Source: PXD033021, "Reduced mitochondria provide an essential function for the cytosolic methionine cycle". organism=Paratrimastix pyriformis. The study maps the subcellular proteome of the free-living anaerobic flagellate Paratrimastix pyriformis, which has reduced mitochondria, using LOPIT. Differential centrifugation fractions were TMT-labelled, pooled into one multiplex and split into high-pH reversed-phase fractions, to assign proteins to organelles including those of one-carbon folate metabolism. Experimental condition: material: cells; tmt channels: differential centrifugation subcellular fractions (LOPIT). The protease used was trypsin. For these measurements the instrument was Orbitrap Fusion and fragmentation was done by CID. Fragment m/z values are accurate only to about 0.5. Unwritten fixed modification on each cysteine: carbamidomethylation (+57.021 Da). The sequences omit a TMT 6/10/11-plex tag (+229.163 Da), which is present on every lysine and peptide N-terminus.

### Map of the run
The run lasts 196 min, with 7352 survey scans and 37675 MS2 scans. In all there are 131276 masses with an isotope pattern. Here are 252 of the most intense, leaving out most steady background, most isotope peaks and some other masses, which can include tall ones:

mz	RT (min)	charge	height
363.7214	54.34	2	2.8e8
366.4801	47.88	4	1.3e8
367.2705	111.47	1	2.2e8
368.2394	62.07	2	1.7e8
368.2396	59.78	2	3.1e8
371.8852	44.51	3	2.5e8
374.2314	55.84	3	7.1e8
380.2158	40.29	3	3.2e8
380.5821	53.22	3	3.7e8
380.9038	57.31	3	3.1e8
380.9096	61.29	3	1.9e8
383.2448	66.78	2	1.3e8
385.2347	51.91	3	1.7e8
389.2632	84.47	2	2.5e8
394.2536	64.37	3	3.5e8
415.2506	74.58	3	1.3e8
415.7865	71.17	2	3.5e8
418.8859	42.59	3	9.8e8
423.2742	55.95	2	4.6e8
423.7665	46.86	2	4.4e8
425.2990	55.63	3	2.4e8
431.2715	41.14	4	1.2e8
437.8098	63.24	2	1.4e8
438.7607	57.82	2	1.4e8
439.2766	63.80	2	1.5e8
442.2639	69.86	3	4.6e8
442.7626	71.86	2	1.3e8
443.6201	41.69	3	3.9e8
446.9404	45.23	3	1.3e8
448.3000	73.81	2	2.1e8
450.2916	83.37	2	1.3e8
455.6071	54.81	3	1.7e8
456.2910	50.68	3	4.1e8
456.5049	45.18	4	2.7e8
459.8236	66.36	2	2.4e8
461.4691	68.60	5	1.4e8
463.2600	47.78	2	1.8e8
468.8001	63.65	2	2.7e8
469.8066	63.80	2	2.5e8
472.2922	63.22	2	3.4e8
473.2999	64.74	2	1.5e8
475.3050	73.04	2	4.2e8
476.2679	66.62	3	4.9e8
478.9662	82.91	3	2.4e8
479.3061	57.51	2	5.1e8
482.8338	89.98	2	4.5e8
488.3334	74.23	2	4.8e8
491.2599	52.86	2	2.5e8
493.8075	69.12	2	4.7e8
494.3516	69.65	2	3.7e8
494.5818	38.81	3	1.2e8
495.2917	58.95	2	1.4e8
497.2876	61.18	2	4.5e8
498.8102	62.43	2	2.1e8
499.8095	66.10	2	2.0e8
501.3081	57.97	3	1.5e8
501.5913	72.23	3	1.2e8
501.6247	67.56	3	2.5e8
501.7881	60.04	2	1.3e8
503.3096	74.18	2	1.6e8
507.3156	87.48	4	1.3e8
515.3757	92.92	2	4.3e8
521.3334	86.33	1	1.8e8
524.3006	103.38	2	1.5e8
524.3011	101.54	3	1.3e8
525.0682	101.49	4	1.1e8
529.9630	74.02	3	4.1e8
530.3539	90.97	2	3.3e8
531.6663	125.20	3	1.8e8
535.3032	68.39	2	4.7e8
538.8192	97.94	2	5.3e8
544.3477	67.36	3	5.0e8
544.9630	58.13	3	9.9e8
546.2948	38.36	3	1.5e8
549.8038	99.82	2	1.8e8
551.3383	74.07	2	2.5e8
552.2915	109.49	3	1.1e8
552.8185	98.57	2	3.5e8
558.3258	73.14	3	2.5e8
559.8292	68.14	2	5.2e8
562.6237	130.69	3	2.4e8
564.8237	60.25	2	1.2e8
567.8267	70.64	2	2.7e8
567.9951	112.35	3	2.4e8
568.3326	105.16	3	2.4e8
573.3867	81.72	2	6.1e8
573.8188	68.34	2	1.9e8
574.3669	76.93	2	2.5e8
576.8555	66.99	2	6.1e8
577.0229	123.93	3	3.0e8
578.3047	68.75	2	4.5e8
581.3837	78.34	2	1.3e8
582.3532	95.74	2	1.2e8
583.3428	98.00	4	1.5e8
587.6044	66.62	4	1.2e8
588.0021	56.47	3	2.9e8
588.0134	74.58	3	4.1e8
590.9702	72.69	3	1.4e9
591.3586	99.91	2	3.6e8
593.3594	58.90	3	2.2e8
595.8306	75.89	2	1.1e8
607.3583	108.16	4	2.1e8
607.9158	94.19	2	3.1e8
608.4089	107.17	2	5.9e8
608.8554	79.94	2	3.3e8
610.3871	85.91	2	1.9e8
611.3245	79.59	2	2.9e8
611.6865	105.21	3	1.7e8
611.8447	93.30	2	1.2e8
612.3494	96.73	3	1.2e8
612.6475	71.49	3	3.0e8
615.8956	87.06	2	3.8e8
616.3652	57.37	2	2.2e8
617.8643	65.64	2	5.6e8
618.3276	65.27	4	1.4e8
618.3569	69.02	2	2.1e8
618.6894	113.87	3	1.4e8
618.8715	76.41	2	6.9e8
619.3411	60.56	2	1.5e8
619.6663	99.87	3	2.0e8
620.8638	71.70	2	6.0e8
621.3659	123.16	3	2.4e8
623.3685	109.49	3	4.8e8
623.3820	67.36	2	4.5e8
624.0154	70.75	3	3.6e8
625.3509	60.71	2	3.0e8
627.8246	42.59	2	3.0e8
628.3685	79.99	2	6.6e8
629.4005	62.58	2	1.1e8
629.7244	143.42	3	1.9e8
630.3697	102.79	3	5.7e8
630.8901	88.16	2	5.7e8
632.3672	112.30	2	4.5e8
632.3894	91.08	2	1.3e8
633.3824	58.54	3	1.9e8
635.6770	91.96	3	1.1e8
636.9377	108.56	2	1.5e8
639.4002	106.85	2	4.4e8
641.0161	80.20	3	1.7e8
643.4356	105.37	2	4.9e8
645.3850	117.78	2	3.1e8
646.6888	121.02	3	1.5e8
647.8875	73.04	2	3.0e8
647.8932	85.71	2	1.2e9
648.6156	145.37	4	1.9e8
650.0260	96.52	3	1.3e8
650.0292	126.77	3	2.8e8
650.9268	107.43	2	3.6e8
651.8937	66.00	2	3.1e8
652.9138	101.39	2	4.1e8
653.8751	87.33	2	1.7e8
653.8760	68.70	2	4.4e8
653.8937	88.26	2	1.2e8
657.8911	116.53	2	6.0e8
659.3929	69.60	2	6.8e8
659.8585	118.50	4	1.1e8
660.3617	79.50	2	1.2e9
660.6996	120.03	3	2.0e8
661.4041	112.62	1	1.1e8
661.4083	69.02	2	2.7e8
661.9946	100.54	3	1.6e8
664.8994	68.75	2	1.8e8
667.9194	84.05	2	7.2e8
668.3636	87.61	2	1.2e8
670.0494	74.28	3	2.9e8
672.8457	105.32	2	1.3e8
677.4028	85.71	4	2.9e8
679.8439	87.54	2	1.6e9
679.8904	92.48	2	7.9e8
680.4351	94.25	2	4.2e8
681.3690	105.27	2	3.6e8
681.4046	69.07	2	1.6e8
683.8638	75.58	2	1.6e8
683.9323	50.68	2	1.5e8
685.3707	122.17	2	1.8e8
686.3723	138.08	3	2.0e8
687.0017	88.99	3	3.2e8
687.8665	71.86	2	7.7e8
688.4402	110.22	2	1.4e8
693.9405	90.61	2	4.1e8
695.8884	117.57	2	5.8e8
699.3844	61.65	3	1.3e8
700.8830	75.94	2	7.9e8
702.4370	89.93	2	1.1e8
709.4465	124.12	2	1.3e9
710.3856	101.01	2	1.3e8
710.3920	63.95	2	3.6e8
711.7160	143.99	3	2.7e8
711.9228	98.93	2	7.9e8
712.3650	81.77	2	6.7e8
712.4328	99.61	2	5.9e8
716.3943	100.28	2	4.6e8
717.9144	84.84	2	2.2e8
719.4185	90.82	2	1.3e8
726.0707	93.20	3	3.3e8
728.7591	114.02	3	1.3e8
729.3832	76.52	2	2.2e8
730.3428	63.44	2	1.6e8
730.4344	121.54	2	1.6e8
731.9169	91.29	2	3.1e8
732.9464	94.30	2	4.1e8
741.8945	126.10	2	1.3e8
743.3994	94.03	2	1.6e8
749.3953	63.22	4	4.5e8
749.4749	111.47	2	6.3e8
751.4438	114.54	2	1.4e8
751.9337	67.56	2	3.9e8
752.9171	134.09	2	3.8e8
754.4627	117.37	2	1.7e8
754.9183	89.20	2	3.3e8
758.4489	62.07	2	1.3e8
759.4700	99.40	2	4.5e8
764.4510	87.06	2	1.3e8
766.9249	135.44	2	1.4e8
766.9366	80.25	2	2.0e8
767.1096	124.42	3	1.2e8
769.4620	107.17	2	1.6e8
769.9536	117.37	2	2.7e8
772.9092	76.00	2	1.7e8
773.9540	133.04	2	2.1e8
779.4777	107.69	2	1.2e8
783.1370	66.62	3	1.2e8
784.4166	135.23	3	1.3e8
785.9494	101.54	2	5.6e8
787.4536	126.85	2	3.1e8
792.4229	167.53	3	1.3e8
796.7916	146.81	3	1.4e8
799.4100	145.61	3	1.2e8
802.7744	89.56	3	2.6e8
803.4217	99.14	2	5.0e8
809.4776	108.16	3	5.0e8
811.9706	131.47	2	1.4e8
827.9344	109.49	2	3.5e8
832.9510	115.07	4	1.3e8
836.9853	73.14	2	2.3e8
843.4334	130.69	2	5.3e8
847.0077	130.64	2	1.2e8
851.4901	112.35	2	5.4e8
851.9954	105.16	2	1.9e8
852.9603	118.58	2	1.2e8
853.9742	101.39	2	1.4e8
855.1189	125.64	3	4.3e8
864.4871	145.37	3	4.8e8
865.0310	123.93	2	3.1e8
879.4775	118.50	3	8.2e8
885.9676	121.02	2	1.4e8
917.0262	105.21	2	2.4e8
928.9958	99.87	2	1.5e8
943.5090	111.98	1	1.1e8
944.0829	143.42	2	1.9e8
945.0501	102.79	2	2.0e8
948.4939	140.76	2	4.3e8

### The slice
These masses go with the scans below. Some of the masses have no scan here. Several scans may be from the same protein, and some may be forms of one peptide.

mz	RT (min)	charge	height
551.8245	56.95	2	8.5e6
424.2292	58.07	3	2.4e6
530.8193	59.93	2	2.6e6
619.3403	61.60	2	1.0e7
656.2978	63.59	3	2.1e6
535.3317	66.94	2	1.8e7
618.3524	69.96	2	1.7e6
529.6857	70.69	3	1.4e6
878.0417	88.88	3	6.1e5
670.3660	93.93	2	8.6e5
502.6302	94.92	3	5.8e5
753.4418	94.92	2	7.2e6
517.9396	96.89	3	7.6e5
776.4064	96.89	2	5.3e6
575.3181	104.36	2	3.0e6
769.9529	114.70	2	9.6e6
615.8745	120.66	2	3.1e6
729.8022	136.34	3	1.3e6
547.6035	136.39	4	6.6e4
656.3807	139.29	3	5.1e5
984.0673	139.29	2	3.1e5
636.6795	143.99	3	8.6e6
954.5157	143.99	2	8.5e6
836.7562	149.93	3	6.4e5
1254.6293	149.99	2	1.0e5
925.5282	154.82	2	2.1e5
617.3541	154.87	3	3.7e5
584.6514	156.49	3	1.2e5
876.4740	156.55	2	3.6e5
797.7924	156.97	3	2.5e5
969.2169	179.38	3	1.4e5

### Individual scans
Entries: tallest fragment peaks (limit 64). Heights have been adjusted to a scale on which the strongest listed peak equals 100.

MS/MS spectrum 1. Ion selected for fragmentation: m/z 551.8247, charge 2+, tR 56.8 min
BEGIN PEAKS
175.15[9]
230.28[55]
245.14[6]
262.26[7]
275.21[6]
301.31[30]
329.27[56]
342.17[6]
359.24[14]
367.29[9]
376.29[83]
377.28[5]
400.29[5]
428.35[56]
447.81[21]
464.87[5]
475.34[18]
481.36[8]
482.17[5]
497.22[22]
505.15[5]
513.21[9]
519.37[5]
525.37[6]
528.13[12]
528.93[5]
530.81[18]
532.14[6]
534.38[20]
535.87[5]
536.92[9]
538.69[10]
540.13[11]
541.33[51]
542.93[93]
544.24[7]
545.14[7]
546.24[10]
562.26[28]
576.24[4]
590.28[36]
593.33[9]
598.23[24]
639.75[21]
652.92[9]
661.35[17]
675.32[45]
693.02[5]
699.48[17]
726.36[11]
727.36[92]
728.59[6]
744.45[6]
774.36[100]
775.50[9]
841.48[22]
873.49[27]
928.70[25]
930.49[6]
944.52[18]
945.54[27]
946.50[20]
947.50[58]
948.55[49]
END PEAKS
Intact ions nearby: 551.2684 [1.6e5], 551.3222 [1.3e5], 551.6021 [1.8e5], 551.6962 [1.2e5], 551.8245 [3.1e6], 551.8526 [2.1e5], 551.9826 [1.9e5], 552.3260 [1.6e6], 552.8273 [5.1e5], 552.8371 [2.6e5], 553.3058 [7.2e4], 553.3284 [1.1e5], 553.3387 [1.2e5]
What each peak is: y1+ = 175.15 | y2+ = 262.26 | y3+ = 376.29 | y4+ = 505.15 | y5+ = 562.26 | y6+ = 675.32 | y7+ = 774.36 | b1+ = 329.27 | b2+ = 428.35 | b3+ = 541.33 | b4+ = 598.23 | b5+ = 727.36 | b6+ = 841.48 | b7+ = 928.70 | y2-NH3+ = 245.14 | y3-NH3+ = 359.24 | y5-H2O+ = 544.24 | y5-NH3+ = 545.14 | a1+ = 301.31 | a2+ = 400.29 | a3+ = 513.21 | p-H2O++ = 542.93 | y3+ 13C = 377.28 | y7+ 13C = 775.50
Call: VVIGENSR
Estimated probability: 0.99

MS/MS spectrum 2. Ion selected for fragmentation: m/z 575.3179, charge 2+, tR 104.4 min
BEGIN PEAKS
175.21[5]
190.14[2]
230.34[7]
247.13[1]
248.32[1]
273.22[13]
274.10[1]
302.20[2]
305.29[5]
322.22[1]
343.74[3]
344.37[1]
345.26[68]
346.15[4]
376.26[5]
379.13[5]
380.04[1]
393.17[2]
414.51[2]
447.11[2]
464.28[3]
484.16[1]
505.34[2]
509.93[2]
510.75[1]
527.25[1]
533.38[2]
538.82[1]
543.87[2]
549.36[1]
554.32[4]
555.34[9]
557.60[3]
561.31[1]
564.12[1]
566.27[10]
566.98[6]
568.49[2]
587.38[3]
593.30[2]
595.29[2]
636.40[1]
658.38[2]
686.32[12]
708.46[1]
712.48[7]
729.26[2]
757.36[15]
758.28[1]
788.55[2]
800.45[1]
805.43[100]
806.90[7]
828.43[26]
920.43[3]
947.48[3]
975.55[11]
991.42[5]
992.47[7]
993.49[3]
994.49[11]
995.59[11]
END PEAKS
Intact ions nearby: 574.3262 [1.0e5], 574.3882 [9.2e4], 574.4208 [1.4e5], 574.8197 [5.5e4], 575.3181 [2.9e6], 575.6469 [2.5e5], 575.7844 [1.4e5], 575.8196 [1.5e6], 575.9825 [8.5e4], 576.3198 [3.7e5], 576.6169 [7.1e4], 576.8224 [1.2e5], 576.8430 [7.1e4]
What each peak is: y1+ = 175.21 | y2+ = 322.22 | y3+ = 393.17 | y4+ = 464.28 | y5+ = 595.29 | y7+ = 805.43 | b1+ = 345.26 | b3+ = 555.34 | b4+ = 686.32 | b5+ = 757.36 | b6+ = 828.43 | b7+ = 975.55 | y3-NH3+ = 376.26 | a4+ = 658.38 | p-H2O++ = 566.27 | b5+ 13C = 758.28
Call: DPLMAAFR
Estimated probability: 0.99

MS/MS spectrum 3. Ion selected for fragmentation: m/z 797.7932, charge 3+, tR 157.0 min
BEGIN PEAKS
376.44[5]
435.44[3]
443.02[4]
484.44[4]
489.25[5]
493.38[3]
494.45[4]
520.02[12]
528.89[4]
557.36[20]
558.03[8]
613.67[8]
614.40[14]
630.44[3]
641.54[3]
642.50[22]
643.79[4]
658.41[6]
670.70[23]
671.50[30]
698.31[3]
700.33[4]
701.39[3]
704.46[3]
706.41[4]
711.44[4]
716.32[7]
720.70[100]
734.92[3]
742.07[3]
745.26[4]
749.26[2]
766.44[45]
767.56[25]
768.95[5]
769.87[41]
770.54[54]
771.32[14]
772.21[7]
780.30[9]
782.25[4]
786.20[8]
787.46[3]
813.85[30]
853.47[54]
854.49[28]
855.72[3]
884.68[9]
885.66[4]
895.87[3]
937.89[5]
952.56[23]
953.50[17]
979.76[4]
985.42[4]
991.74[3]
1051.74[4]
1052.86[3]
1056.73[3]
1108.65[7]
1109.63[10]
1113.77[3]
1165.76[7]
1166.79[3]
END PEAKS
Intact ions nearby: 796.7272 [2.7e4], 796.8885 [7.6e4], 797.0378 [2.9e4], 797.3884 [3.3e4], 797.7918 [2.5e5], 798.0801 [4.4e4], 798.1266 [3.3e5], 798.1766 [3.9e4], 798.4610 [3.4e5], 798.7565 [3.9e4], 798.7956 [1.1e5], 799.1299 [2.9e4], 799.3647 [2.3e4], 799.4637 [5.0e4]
What each peak is: y3+ = 435.44 | y6+ = 766.44 | y7+ = 853.47 | y8+ = 952.56 | y9+ = 1051.74 | y10+ = 1108.65 | y11+ = 1165.76 | b5+ = 658.41 | b7+ = 884.68 | b9+ = 1056.73 | b10+ = 1113.77 | b10++ = 557.36 | b12++ = 642.50 | b14++ = 720.70 | b15++ = 769.87 | b16++ = 813.85 | b21++ = 1109.63 | y6+ 13C = 767.56 | y7+ 13C = 854.49 | b7+ 13C = 885.66 | y8+ 13C = 953.50 | y9+ 13C = 1052.86 | y11+ 13C = 1166.79
Call: SANGVILTAGLGGVVSPAYFLR
Estimated probability: 0.99

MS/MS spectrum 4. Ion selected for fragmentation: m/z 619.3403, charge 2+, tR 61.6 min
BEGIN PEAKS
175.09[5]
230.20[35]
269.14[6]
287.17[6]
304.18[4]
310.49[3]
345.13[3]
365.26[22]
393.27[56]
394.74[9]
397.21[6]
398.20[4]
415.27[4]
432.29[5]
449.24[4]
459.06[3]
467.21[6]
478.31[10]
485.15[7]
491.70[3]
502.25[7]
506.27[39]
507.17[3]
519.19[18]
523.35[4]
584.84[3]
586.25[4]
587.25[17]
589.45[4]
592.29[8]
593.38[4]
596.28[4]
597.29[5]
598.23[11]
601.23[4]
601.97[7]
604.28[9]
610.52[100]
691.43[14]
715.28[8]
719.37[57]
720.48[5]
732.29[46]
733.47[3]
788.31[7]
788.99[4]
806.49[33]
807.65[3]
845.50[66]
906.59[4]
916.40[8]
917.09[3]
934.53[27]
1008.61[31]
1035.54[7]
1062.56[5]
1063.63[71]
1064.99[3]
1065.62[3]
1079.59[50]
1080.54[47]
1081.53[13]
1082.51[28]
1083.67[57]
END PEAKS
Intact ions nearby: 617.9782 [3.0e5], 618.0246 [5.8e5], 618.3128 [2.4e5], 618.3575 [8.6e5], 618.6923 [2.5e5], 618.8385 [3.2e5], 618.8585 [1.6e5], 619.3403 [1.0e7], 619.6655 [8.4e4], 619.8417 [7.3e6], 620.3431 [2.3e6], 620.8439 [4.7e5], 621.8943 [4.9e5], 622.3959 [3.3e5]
What each peak is: y1+ = 175.09 | y2+ = 304.18 | y3+ = 432.29 | y4+ = 519.19 | y6+ = 732.29 | y7+ = 845.50 | b1+ = 393.27 | b2+ = 506.27 | b4+ = 719.37 | b5+ = 806.49 | b6+ = 934.53 | b7+ = 1063.63 | y2-NH3+ = 287.17 | y3-NH3+ = 415.27 | y4-NH3+ = 502.25 | y5-NH3+ = 601.23 | y6-NH3+ = 715.28 | b6-H2O+ = 916.40 | a1+ = 365.26 | a2+ = 478.31 | a3+ = 592.29 | a4+ = 691.43 | a6+ = 906.59 | a7+ = 1035.54 | p-H2O++ = 610.52 | b2+ 13C = 507.17 | b4+ 13C = 720.48 | y6+ 13C = 733.47 | b5+ 13C = 807.65
Call: YINVSQER
Estimated probability: 0.99

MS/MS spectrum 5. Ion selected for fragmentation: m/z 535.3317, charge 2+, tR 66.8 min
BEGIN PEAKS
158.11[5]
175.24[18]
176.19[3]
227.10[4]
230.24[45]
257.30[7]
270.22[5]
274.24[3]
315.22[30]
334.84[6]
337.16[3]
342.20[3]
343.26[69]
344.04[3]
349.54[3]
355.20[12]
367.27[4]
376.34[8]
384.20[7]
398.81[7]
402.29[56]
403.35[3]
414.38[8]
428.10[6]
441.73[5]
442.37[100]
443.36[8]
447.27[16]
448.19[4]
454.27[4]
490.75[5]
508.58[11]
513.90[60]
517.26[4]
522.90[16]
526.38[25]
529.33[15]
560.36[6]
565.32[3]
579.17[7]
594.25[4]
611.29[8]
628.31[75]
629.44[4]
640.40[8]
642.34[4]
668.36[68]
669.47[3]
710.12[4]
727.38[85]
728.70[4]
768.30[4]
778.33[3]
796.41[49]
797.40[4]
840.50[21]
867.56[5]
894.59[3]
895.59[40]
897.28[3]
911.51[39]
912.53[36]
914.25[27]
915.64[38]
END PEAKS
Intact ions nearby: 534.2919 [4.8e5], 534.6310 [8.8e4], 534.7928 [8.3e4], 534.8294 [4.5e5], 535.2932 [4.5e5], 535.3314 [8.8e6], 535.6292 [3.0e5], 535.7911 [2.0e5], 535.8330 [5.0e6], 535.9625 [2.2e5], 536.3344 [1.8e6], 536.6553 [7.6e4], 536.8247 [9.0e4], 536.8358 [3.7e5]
What each peak is: y1+ = 175.24 | y2+ = 274.24 | y3+ = 402.29 | y5+ = 628.31 | y6+ = 727.38 | b1+ = 343.26 | b2+ = 442.37 | b4+ = 668.36 | b5+ = 796.41 | b6+ = 895.59 | y1-NH3+ = 158.11 | y3-H2O+ = 384.20 | y5-NH3+ = 611.29 | y6-H2O++ = 355.20 | a1+ = 315.22 | a2+ = 414.38 | a4+ = 640.40 | a6+ = 867.56 | p-H2O++ = 526.38 | y3+ 13C = 403.35 | b2+ 13C = 443.36 | y5+ 13C = 629.44 | b4+ 13C = 669.47 | b5+ 13C = 797.40
Call: IVPEQVR
Estimated probability: 0.80

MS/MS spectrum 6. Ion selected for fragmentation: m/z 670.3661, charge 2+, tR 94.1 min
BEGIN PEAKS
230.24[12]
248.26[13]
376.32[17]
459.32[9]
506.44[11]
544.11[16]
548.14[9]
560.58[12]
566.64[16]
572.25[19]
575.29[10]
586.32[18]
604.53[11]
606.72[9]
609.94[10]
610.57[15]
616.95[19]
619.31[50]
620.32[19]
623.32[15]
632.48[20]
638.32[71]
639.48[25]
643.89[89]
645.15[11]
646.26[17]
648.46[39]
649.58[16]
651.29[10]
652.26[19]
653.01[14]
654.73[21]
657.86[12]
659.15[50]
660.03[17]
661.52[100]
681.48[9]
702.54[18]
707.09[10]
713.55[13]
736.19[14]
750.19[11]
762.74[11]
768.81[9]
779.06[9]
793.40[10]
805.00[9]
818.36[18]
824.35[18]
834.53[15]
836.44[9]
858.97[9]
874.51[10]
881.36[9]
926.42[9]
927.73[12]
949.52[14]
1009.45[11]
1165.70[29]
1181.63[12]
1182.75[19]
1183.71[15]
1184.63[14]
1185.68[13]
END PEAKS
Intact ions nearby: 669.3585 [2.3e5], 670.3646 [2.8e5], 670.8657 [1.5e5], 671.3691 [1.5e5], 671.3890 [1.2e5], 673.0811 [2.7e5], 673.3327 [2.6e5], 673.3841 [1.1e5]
What each peak is: y7+ = 881.36 | y8+ = 1009.45 | b2+ = 459.32 | b3+ = 572.25 | b5+ = 818.36 | b6+ = 949.52 | b8+ = 1165.70 | p-H2O++ = 661.52
Call: TQIVFMTDR
Estimated probability: 0.80

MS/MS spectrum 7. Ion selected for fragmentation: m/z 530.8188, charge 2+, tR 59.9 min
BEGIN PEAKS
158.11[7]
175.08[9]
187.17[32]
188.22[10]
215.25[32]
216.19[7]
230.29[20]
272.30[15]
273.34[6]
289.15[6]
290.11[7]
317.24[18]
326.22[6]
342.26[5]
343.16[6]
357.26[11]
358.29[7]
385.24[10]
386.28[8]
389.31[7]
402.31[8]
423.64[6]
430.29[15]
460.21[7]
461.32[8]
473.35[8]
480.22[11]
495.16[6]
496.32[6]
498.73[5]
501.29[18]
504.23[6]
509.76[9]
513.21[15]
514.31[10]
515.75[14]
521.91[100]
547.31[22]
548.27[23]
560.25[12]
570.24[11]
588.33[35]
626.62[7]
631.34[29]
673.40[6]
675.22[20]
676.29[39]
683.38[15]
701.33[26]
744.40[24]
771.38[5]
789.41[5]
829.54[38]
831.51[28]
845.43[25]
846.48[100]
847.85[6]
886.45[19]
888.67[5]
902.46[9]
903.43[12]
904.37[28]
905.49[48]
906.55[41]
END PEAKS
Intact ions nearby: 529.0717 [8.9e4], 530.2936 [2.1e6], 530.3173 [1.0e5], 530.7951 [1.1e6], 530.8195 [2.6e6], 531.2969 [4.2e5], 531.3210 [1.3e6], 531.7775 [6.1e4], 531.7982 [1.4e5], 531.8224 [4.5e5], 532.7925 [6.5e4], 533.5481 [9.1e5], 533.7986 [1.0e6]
What each peak is: y1+ = 175.08 | y5+ = 560.25 | y6+ = 631.34 | y7+ = 744.40 | b1+ = 317.24 | b2+ = 430.29 | b3+ = 501.29 | b4+ = 588.33 | b5+ = 701.33 | b6+ = 829.54 | b7+ = 886.45 | y1-NH3+ = 158.11 | y3-H2O+ = 342.26 | y3-NH3+ = 343.16 | b4-H2O+ = 570.24 | b5-H2O+ = 683.38 | a1+ = 289.15 | a2+ = 402.31 | a5+ = 673.40 | a3+ or y4+ = 473.35 | p-H2O++ = 521.91
Call: SIASLQGR
Estimated probability: 0.99

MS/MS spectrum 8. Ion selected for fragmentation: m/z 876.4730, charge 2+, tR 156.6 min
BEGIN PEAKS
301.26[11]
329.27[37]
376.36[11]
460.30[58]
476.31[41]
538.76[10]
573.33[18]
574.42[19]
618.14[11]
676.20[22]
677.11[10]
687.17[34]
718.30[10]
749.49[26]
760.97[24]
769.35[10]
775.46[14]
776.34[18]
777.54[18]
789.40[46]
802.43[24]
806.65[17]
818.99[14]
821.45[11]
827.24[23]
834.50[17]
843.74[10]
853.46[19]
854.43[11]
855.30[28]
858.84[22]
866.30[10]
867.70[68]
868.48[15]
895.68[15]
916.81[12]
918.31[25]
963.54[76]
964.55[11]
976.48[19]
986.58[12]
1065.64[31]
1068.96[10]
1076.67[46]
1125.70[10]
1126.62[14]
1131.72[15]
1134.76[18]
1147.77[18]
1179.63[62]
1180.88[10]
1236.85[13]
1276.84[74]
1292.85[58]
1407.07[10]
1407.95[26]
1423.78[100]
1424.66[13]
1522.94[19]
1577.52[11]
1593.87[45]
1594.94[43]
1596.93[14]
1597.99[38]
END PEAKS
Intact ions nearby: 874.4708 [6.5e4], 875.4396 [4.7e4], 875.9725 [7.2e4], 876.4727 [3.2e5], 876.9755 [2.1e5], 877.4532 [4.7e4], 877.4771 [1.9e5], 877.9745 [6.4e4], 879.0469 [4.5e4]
What each peak is: y4+ = 476.31 | y6+ = 676.20 | y7+ = 789.40 | y8+ = 918.31 | y9+ = 1065.64 | y10+ = 1179.63 | y11+ = 1292.85 | y12+ = 1423.78 | b1+ = 329.27 | b2+ = 460.30 | b3+ = 573.33 | b4+ = 687.17 | b5+ = 834.50 | b6+ = 963.54 | b7+ = 1076.67 | b8+ = 1147.77 | b9+ = 1276.84 | b10+ = 1407.95 | a1+ = 301.26 | a5+ = 806.65 | p-H2O++ = 867.70 | y6+ 13C = 677.11 | b6+ 13C = 964.55 | y12+ 13C = 1424.66
Call: VMLNFEIAEMLGR
Estimated probability: 0.99

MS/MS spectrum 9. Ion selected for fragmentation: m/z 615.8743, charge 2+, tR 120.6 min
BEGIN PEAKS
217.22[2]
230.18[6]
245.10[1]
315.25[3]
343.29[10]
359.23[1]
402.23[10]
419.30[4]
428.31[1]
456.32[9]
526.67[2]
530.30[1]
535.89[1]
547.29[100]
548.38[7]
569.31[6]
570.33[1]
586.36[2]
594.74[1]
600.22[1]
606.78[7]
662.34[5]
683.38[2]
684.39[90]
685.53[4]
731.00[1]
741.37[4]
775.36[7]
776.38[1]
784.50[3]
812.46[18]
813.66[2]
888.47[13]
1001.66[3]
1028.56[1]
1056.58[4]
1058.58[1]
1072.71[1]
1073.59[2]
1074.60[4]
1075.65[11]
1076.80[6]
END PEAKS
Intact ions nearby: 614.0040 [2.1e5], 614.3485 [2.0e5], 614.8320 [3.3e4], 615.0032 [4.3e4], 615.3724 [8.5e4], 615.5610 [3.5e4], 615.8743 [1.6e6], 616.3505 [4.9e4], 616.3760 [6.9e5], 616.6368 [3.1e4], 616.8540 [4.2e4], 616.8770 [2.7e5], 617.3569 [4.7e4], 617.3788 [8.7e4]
What each peak is: y3+ = 419.30 | y5+ = 547.29 | y6+ = 662.34 | y7+ = 775.36 | y8+ = 888.47 | b1+ = 343.29 | b2+ = 456.32 | b3+ = 569.31 | b4+ = 684.39 | b5+ = 741.37 | b6+ = 812.46 | b8+ = 1056.58 | y3-NH3+ = 402.23 | a1+ = 315.25 | a6+ = 784.50 | p-H2O++ = 606.78 | y5+ 13C = 548.38 | b3+ 13C = 570.33 | b4+ 13C = 685.53 | y7+ 13C = 776.38
Call: LLLDGAPFR
Estimated probability: 0.99

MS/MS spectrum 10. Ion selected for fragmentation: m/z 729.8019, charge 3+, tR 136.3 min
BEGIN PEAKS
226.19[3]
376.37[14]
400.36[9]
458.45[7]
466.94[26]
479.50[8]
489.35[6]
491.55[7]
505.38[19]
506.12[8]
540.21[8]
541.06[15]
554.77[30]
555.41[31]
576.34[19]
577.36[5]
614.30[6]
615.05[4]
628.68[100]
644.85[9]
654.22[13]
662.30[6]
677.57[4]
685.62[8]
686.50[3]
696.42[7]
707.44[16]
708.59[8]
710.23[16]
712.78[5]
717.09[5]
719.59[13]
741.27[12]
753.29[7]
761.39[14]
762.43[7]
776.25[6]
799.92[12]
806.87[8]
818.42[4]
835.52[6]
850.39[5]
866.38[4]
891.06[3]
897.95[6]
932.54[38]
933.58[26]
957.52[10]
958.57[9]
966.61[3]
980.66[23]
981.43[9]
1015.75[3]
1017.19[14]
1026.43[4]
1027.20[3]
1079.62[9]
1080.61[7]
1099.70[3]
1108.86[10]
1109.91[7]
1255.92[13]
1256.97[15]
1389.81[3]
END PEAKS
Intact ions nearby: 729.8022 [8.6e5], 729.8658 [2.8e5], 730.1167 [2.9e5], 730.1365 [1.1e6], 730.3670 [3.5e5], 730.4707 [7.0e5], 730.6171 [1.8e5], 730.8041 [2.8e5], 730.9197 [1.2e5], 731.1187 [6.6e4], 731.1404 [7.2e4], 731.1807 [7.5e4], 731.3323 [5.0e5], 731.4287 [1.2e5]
What each peak is: y1+ = 376.37 | y2+ = 489.35 | y3+ = 576.34 | y4+ = 707.44 | y5+ = 835.52 | y6+ = 932.54 | y6++ = 466.94 | y7+ = 1079.62 | y7++ = 540.21 | b3++ = 400.36 | b5++ = 505.38 | b6+ = 1108.86 | b6++ = 554.77 | b7+ = 1255.92 | b7++ = 628.68 | b9++ = 741.27 | b10++ = 806.87 | y3+ 13C = 577.36 | y4+ 13C = 708.59 | y6+ 13C = 933.58 | y7+ 13C = 1080.61 | b6+ 13C = 1109.91
Call: LKVPLVFPQMSLK
Estimated probability: 0.99

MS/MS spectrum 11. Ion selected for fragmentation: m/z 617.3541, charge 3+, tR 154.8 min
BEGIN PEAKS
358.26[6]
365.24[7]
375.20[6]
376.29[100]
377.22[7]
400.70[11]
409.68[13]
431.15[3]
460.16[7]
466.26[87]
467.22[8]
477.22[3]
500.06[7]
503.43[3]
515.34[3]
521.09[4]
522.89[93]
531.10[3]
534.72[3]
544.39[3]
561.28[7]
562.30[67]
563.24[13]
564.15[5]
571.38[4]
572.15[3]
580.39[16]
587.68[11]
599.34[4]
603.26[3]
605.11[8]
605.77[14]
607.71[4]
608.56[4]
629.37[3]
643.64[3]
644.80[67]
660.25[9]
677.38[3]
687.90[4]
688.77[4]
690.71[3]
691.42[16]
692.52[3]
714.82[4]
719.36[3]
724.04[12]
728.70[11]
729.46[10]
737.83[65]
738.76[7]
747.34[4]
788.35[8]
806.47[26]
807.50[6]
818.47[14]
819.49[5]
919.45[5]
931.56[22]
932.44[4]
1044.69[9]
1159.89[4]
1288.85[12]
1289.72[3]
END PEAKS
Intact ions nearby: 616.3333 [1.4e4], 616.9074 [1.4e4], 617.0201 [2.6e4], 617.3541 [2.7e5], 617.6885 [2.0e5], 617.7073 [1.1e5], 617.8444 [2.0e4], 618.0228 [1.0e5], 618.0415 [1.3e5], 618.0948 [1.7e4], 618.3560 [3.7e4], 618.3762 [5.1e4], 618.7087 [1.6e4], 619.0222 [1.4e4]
What each peak is: y1+ = 376.29 | y2+ = 562.30 | y3+ = 691.42 | y4+ = 806.47 | y5+ = 919.45 | b3+ = 561.28 | b5+ = 747.34 | b6+ = 818.47 | b6++ = 409.68 | b7+ = 931.56 | b7++ = 466.26 | b8+ = 1044.69 | b8++ = 522.89 | b9++ = 580.39 | b10+ = 1288.85 | b10++ = 644.80 | b11++ = 737.83 | y1-H2O+ = 358.26 | y4-H2O+ = 788.35 | b6-H2O++ = 400.70 | b9-H2O++ = 571.38 | y1+ 13C = 377.22 | y2+ 13C = 563.24 | y3+ 13C = 692.52 | y4+ 13C = 807.50 | b6+ 13C = 819.49 | b7+ 13C = 932.44
Call: SPFVSALLDEWK
Estimated probability: 0.99

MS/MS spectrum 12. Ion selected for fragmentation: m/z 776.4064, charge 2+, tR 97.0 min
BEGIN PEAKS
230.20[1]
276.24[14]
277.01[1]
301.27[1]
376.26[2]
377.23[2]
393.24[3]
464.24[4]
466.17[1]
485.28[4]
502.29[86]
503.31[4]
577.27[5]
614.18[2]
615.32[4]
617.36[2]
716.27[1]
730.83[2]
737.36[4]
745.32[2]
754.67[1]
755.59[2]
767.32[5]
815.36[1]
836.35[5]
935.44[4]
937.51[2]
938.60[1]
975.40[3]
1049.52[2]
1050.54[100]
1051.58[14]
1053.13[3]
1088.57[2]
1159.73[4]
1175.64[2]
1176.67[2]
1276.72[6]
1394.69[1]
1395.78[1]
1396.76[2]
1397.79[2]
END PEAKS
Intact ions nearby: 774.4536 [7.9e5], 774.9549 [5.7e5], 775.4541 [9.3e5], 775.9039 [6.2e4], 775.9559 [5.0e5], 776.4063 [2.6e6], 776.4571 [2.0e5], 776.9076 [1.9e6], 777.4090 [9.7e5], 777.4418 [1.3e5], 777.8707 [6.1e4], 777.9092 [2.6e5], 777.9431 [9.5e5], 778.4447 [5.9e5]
What each peak is: y2+ = 276.24 | y4+ = 502.29 | y8+ = 975.40 | y10+ = 1159.73 | b1+ = 393.24 | b2+ = 464.24 | b3+ = 577.27 | b4+ = 737.36 | b5+ = 836.35 | b6+ = 935.44 | b7+ = 1050.54 | b9+ = 1276.72 | y4-NH3+ = 485.28 | p-H2O++ = 767.32 | y4+ 13C = 503.31 | b7+ 13C = 1051.58
Call: YALCVVDPETR
Estimated probability: 0.99

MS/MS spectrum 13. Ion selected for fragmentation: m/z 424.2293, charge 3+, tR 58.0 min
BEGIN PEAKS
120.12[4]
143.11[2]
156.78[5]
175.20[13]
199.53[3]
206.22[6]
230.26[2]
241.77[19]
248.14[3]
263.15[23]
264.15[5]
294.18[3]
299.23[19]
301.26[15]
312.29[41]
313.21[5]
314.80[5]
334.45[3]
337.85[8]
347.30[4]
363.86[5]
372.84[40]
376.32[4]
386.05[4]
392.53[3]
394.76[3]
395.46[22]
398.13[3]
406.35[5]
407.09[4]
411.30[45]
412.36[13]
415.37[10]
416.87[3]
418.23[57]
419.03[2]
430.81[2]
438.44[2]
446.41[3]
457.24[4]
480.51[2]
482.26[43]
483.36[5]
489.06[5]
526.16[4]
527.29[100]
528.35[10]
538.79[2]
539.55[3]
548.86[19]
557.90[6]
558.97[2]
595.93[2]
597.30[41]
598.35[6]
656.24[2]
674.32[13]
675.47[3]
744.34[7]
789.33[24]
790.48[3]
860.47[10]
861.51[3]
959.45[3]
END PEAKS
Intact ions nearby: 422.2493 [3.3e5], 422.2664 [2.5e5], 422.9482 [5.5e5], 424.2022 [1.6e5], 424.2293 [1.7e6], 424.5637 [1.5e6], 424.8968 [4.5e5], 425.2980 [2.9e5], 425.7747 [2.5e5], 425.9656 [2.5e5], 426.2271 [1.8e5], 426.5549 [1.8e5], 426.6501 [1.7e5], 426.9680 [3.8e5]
What each peak is: y1+ = 175.20 | y2+ = 312.29 | y3+ = 411.30 | y4+ = 482.26 | y4++ = 241.77 | y5+ = 597.30 | y5++ = 299.23 | y6+ = 744.34 | y6++ = 372.84 | b1+ = 301.26 | b3+ = 527.29 | b4+ = 674.32 | b5+ = 789.33 | b5++ = 395.46 | b6+ = 860.47 | b6++ = 430.81 | b7+ = 959.45 | b8++ = 548.86 | y2-H2O+ = 294.18 | p-H2O+++ = 418.23 | F immonium = 120.12 | y3+ 13C = 412.36 | y4+ 13C = 483.36 | b3+ 13C = 528.35 | y5+ 13C = 598.35 | b4+ 13C = 675.47 | b5+ 13C = 790.48 | b6+ 13C = 861.51
Call: APEFDAVHR
Estimated probability: 0.99

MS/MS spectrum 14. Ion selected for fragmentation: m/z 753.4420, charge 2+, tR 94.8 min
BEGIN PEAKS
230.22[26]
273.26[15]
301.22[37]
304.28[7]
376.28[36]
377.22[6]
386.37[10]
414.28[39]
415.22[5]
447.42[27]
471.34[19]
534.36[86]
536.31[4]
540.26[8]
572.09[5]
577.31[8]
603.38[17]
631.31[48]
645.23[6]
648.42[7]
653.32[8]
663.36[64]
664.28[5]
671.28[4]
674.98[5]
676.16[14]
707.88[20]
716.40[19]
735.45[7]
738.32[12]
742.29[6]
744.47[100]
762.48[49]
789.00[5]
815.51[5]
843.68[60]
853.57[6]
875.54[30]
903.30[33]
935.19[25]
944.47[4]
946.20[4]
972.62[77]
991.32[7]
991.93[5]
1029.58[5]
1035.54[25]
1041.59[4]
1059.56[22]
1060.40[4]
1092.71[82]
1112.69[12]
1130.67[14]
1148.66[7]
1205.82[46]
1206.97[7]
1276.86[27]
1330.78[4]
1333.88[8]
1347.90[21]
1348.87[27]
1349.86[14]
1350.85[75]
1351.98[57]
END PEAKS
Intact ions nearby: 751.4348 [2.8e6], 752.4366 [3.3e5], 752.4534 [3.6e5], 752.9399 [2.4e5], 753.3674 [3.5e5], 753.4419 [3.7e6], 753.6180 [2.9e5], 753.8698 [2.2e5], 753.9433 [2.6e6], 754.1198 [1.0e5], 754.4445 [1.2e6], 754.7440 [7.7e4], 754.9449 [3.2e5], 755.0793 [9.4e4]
What each peak is: y1+ = 376.28 | y2+ = 447.42 | y3+ = 534.36 | y4+ = 663.36 | y5+ = 762.48 | y6+ = 875.54 | y7+ = 1035.54 | y8+ = 1092.71 | y9+ = 1205.82 | b1+ = 301.22 | b2+ = 414.28 | b3+ = 471.34 | b4+ = 631.31 | b7+ = 972.62 | b8+ = 1059.56 | b9+ = 1130.67 | b8-H2O+ = 1041.59 | b9-H2O+ = 1112.69 | a1+ = 273.26 | a2+ = 386.37 | a5+ = 716.40 | a6+ = 815.51 | a7+ = 944.47 | a4+ or y9++ = 603.38 | y1+ 13C = 377.22 | b2+ 13C = 415.22 | y4+ 13C = 664.28 | b8+ 13C = 1060.40 | y9+ 13C = 1206.97
Call: ALGCIVESAK
Estimated probability: 0.99

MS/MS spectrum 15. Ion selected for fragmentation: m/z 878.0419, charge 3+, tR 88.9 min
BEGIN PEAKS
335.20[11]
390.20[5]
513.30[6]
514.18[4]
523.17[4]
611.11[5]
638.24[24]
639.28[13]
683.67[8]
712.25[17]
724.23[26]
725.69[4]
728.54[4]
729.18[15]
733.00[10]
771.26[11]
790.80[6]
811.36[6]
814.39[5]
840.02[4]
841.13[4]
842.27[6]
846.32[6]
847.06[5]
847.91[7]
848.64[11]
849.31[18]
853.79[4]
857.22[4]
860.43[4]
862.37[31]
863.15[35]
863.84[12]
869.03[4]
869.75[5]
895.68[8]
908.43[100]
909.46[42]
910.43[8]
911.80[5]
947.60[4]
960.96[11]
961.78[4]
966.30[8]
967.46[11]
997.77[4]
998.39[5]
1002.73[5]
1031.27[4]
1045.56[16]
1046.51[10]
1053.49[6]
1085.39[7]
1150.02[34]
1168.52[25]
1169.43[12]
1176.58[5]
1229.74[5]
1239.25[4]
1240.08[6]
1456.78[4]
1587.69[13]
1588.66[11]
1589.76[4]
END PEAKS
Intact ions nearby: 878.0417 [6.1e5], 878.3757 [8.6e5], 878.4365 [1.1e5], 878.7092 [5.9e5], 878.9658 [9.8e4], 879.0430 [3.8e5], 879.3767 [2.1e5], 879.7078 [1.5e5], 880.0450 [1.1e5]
What each peak is: y2+ = 335.20 | y4+ = 611.11 | y5+ = 712.25 | y6+ = 811.36 | y7+ = 908.43 | y8+ = 1045.56 | y9+ = 1176.58 | y11++ = 733.00 | y16++ = 997.77 | b1+ = 390.20 | b3+ = 638.24 | b6+ = 966.30 | b7+ = 1053.49 | b8+ = 1168.52 | b10+ = 1456.78 | b10++ = 729.18 | b11+ = 1587.69 | b12++ = 863.15 | b14++ = 960.96 | b18++ = 1229.74 | y14-H2O++ = 860.43 | y11-H2O++ or y11-NH3++ = 724.23 | b3+ 13C = 639.28 | y7+ 13C = 909.46 | y8+ 13C = 1046.51 | b8+ 13C = 1169.43 | b11+ 13C = 1588.66
Call: CFTPCASDQCMHPVTFECR
Estimated probability: 0.99

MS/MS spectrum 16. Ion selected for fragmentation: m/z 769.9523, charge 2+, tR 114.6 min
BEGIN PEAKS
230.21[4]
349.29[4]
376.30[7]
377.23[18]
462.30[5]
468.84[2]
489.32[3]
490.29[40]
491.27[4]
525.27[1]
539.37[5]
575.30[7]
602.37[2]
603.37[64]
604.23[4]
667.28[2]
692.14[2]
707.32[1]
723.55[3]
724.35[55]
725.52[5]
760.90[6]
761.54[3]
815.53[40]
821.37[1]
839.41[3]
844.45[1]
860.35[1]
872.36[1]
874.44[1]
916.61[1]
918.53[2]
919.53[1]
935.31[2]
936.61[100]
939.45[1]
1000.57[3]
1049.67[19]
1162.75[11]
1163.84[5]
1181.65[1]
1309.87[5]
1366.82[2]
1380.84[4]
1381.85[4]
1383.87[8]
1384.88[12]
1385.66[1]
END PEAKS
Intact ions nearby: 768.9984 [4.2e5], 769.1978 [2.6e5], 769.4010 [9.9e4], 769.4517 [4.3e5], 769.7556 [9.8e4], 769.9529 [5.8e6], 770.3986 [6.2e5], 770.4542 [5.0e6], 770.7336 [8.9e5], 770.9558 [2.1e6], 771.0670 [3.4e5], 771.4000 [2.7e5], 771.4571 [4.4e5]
What each peak is: nothing assigned
Call: no reliable match

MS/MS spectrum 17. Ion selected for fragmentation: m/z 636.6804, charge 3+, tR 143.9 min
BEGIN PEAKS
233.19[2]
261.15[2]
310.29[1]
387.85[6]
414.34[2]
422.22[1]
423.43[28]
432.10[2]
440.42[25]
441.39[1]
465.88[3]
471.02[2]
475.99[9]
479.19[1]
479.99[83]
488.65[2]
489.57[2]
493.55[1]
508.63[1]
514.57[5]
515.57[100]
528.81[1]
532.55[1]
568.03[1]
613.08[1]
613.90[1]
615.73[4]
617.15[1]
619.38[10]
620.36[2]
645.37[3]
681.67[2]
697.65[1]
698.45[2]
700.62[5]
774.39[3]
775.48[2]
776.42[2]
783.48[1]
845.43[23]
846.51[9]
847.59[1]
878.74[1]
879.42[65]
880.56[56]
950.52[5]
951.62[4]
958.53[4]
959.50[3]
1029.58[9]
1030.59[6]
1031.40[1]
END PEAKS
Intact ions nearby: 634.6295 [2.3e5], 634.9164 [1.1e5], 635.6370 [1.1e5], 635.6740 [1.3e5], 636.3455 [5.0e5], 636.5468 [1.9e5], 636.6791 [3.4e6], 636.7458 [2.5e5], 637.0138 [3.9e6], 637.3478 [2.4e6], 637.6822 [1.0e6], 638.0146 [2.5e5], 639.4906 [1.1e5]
What each peak is: y5+ = 619.38 | y7+ = 879.42 | y7++ = 440.42 | y8+ = 950.52 | y8++ = 475.99 | b4+ = 645.37 | b5+ = 774.39 | b5++ = 387.85 | b6+ = 845.43 | b6++ = 423.43 | b7+ = 958.53 | b7++ = 479.99 | b8+ = 1029.58 | b8++ = 515.57 | y5+ 13C = 620.36 | b5+ 13C = 775.48 | b6+ 13C = 846.51 | b7+ 13C = 959.50 | b8+ 13C = 1030.59
Call: GLNMEALAPYPFLSR
Estimated probability: 0.99

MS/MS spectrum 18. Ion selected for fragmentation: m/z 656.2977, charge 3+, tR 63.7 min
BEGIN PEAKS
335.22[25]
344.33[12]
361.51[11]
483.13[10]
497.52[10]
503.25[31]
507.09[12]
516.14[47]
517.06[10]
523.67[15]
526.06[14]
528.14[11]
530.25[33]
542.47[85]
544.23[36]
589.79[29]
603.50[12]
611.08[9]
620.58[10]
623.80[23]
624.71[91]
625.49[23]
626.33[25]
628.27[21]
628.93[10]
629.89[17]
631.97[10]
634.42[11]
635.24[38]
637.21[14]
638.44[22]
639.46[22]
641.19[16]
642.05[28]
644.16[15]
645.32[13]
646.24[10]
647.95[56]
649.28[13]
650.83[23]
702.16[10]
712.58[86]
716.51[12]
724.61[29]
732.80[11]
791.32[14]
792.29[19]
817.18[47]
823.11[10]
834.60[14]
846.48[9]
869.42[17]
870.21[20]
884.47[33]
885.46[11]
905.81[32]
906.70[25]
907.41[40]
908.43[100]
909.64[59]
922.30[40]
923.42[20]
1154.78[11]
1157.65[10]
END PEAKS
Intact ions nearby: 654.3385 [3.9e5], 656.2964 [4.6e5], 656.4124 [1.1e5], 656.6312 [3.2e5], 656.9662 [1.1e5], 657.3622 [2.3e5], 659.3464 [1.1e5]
Against scan 15, this peptide measures about 665.23 Da lighter. Recurring here: scan 15's y2+, y4+, y5+, y7+ and y11++. Shifted by that mass, divided by the ion's charge: scan 15's b8+ to 503.25 (b3+ here), b10+ to 791.32 (b5+ here), b11+ to 922.30 (b6+ here), b12++ to 530.25 (b7++ here), b14++ to 628.27 (b9++ here).
What each peak is: y2+ = 335.22 | y4+ = 611.08 | y5+ = 712.58 | y7+ = 908.43 | y8++ = 523.67 | y11++ = 732.80 | b3+ = 503.25 | b5+ = 791.32 | b6+ = 922.30 | b7++ = 530.25 | b9++ = 628.27 | b12++ = 817.18 | b6+ 13C = 923.42
Call: ASDQCMHPVTFECR
Estimated probability: 0.99

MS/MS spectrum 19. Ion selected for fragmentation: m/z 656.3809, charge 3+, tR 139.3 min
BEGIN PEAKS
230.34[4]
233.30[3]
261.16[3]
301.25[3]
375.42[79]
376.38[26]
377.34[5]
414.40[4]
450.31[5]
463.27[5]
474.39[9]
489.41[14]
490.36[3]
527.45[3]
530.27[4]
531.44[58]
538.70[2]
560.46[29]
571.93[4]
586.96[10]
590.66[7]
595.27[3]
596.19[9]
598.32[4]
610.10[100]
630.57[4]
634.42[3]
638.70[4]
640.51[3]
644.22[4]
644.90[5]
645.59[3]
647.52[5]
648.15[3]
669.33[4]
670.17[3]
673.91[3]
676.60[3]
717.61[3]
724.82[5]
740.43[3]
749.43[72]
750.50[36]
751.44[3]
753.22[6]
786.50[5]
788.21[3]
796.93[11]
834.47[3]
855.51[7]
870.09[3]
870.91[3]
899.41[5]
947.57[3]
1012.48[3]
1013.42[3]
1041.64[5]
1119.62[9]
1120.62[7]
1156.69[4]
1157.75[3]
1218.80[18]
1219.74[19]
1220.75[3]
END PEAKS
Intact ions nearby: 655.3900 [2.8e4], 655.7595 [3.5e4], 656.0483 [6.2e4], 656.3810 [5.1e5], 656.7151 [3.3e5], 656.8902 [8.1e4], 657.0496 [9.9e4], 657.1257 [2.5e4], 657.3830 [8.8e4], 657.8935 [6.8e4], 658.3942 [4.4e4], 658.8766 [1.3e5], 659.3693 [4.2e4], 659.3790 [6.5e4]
What each peak is: y1+ = 376.38 | y2+ = 489.41 | y4+ = 749.43 | y4++ = 375.42 | b5+ = 834.47 | b6+ = 947.57 | b6++ = 474.39 | b8+ = 1119.62 | b8++ = 560.46 | b9+ = 1218.80 | b9++ = 610.10 | b12++ = 796.93 | a2+ = 450.31 | y2+ 13C = 490.36 | y4+ 13C = 750.50 | b8+ 13C = 1120.62
Call: FTIENIDGVPYIK
Estimated probability: 0.99

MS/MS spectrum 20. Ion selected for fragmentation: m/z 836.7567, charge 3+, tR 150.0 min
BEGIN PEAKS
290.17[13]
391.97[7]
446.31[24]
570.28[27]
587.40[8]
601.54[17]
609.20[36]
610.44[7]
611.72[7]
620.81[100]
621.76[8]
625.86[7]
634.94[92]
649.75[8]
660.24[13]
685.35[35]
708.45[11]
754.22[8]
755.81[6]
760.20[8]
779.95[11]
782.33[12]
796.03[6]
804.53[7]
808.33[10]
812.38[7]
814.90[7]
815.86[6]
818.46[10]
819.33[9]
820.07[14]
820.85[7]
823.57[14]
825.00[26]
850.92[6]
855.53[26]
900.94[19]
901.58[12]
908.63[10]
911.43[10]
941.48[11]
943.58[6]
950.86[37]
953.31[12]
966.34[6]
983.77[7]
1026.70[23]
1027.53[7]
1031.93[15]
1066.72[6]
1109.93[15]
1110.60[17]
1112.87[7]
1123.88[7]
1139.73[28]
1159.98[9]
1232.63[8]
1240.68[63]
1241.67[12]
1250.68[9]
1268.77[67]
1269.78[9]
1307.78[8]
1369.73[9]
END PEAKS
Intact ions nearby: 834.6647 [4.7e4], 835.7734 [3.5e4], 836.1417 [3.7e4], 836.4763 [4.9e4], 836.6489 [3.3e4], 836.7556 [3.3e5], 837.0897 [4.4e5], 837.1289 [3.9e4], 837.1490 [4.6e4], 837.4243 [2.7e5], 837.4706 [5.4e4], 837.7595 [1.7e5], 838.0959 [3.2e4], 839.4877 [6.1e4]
What each peak is: y2+ = 290.17 | y4+ = 446.31 | y5+ = 609.20 | y6+ = 708.45 | y7+ = 855.53 | y8+ = 983.77 | y11+ = 1268.77 | y11++ = 634.94 | y12+ = 1369.73 | y12++ = 685.35 | b4+ = 782.33 | b4++ = 391.97 | b5+ = 911.43 | b6+ = 1026.70 | b7+ = 1139.73 | b8+ = 1240.68 | b8++ = 620.81 | b13++ = 900.94 | b14++ = 950.86 | b15++ = 1031.93 | b17++ = 1109.93 | y9-H2O+ = 1066.72 | y11-H2O++ = 625.86 | b12-H2O++ = 818.46 | b6+ 13C = 1027.53 | b8+ 13C = 1241.67 | y11+ 13C = 1269.78
Call: YEIFEDITPSTQFVYGVDR
Estimated probability: 0.99

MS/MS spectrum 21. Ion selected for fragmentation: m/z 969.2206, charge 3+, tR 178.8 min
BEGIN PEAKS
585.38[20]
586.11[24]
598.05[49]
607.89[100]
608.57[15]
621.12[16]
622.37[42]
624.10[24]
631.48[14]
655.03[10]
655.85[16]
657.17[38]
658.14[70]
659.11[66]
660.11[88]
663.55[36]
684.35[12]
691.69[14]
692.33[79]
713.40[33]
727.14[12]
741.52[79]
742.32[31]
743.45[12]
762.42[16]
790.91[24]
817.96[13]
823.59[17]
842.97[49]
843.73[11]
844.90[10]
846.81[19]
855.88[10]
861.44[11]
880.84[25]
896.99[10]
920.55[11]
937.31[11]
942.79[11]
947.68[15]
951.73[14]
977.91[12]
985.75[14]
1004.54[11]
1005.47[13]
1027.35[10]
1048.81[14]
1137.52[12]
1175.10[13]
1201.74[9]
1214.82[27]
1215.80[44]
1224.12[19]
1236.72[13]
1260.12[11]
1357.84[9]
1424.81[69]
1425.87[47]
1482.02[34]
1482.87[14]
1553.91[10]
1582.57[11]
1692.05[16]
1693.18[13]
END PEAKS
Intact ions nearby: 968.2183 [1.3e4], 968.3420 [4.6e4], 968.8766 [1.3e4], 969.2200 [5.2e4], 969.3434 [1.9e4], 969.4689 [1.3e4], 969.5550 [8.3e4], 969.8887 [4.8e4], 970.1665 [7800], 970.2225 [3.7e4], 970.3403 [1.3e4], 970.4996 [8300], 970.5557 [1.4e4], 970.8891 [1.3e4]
What each peak is: y11+ = 1214.82 | y11++ = 607.89 | y13+ = 1424.81 | y13++ = 713.40 | y14++ = 762.42 | b12+ = 1482.02 | b12++ = 741.52 | b14+ = 1692.05 | b14++ = 846.81 | b21++ = 1224.12 | y13+ 13C = 1425.87 | b12+ 13C = 1482.87 | b14+ 13C = 1693.18
Call: VVTVVDPSWLGVPIPPISMQTATIR
Estimated probability: 0.90

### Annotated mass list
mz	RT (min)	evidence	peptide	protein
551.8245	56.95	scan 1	VVIGENSR	DNA-directed RNA polymerase I subunit RPA49 (A0ABQ8UHY2)
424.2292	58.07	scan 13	APEFDAVHR	Pre-mRNA-splicing factor ATP-dependent RNA helicase prp16 (A0ABQ8UET9)
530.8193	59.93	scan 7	SIASLQGR	Transcription elongation factor (A0ABQ8ULX8)
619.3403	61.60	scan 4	YINVSQER	Major facilitator superfamily (A0ABQ8UFV2)
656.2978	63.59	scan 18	ASDQCMHPVTFECR	Uncharacterized protein (A0ABQ8U800)
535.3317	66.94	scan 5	IVPEQVR (uncertain)	Major facilitator superfamily (A0ABQ8UFV2), if the peptide is right
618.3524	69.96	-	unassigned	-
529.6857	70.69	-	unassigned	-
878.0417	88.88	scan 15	CFTPCASDQCMHPVTFECR	Uncharacterized protein (A0ABQ8U800)
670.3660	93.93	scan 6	TQIVFMTDR (uncertain)	Pre-mRNA-splicing factor ATP-dependent RNA helicase prp16 (A0ABQ8UET9), if the peptide is right
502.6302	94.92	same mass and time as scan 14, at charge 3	ALGCIVESAK	DNA-directed RNA polymerase I subunit RPA49 (A0ABQ8UHY2)
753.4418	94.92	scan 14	ALGCIVESAK	DNA-directed RNA polymerase I subunit RPA49 (A0ABQ8UHY2)
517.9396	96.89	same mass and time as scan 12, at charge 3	YALCVVDPETR	DNA-directed RNA polymerase I subunit RPA49 (A0ABQ8UHY2)
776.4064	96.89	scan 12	YALCVVDPETR	DNA-directed RNA polymerase I subunit RPA49 (A0ABQ8UHY2)
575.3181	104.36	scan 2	DPLMAAFR	Protein ZIP4 homolog (A0ABQ8ULQ6)
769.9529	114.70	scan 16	unassigned	-
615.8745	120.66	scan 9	LLLDGAPFR	Transcription elongation factor (A0ABQ8ULX8)
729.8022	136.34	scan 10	LKVPLVFPQMSLK	DNA-directed RNA polymerase I subunit RPA49 (A0ABQ8UHY2)
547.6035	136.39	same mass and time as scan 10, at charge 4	LKVPLVFPQMSLK	DNA-directed RNA polymerase I subunit RPA49 (A0ABQ8UHY2)
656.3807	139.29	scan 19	FTIENIDGVPYIK	2'-phosphotransferase (A0ABQ8V0V5)
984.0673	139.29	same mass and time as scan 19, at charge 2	FTIENIDGVPYIK	2'-phosphotransferase (A0ABQ8V0V5)
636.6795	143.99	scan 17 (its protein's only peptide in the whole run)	GLNMEALAPYPFLSR	Uncharacterized protein (A0ABQ8UMX4) (rests on one peptide)
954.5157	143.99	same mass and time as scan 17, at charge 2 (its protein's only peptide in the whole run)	GLNMEALAPYPFLSR	Uncharacterized protein (A0ABQ8UMX4) (rests on one peptide)
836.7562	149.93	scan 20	YEIFEDITPSTQFVYGVDR	Protein kinase domain-containing protein (A0ABQ8UU12)
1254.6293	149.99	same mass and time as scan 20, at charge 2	YEIFEDITPSTQFVYGVDR	Protein kinase domain-containing protein (A0ABQ8UU12)
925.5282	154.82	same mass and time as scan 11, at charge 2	SPFVSALLDEWK	Protein kinase domain-containing protein (A0ABQ8UU12)
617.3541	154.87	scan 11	SPFVSALLDEWK	Protein kinase domain-containing protein (A0ABQ8UU12)
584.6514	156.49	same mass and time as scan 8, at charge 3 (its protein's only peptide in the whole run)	VMLNFEIAEMLGR	ABC3 transporter permease C-terminal domain-containing protein (A0ABQ8UQ25) (rests on one peptide)
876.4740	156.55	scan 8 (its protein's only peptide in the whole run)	VMLNFEIAEMLGR	ABC3 transporter permease C-terminal domain-containing protein (A0ABQ8UQ25) (rests on one peptide)
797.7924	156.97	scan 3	SANGVILTAGLGGVVSPAYFLR	2'-phosphotransferase (A0ABQ8V0V5)
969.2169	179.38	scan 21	VVTVVDPSWLGVPIPPISMQTATIR	Pre-mRNA-splicing factor ATP-dependent RNA helicase prp16 (A0ABQ8UET9)

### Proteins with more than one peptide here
- Scans 1, 10, 12 and 14: 4 peptides of DNA-directed RNA polymerase I subunit RPA49 (PAPYR_5341, A0ABQ8UHY2). These scans cover residues 56-63, 83-93, 424-433 and 469-481 of its 484 residues.
- Scans 3 and 19: 2 peptides of 2'-phosphotransferase (PAPYR_717, A0ABQ8V0V5). These scans cover residues 74-86 and 177-198 of its 216 residues.
- Scans 7 and 9: 2 peptides of Transcription elongation factor (PAPYR_3573, A0ABQ8ULX8). These scans cover residues 158-166 and 314-321 of its 593 residues.
- Scans 11 and 20: 2 peptides of Protein kinase domain-containing protein (PAPYR_3604, A0ABQ8UU12). These scans cover residues 52-70 and 103-114 of its 961 residues.
- Scans 13 and 21: 2 peptides of Pre-mRNA-splicing factor ATP-dependent RNA helicase prp16 (PAPYR_6608, A0ABQ8UET9). These scans cover residues 788-812 and 850-858 of its 898 residues. Scan 6 may belong here too.
- Scans 15 and 18: 2 peptides of Uncharacterized protein (PAPYR_10317, A0ABQ8U800). These scans cover residues 118-136 of its 161 residues.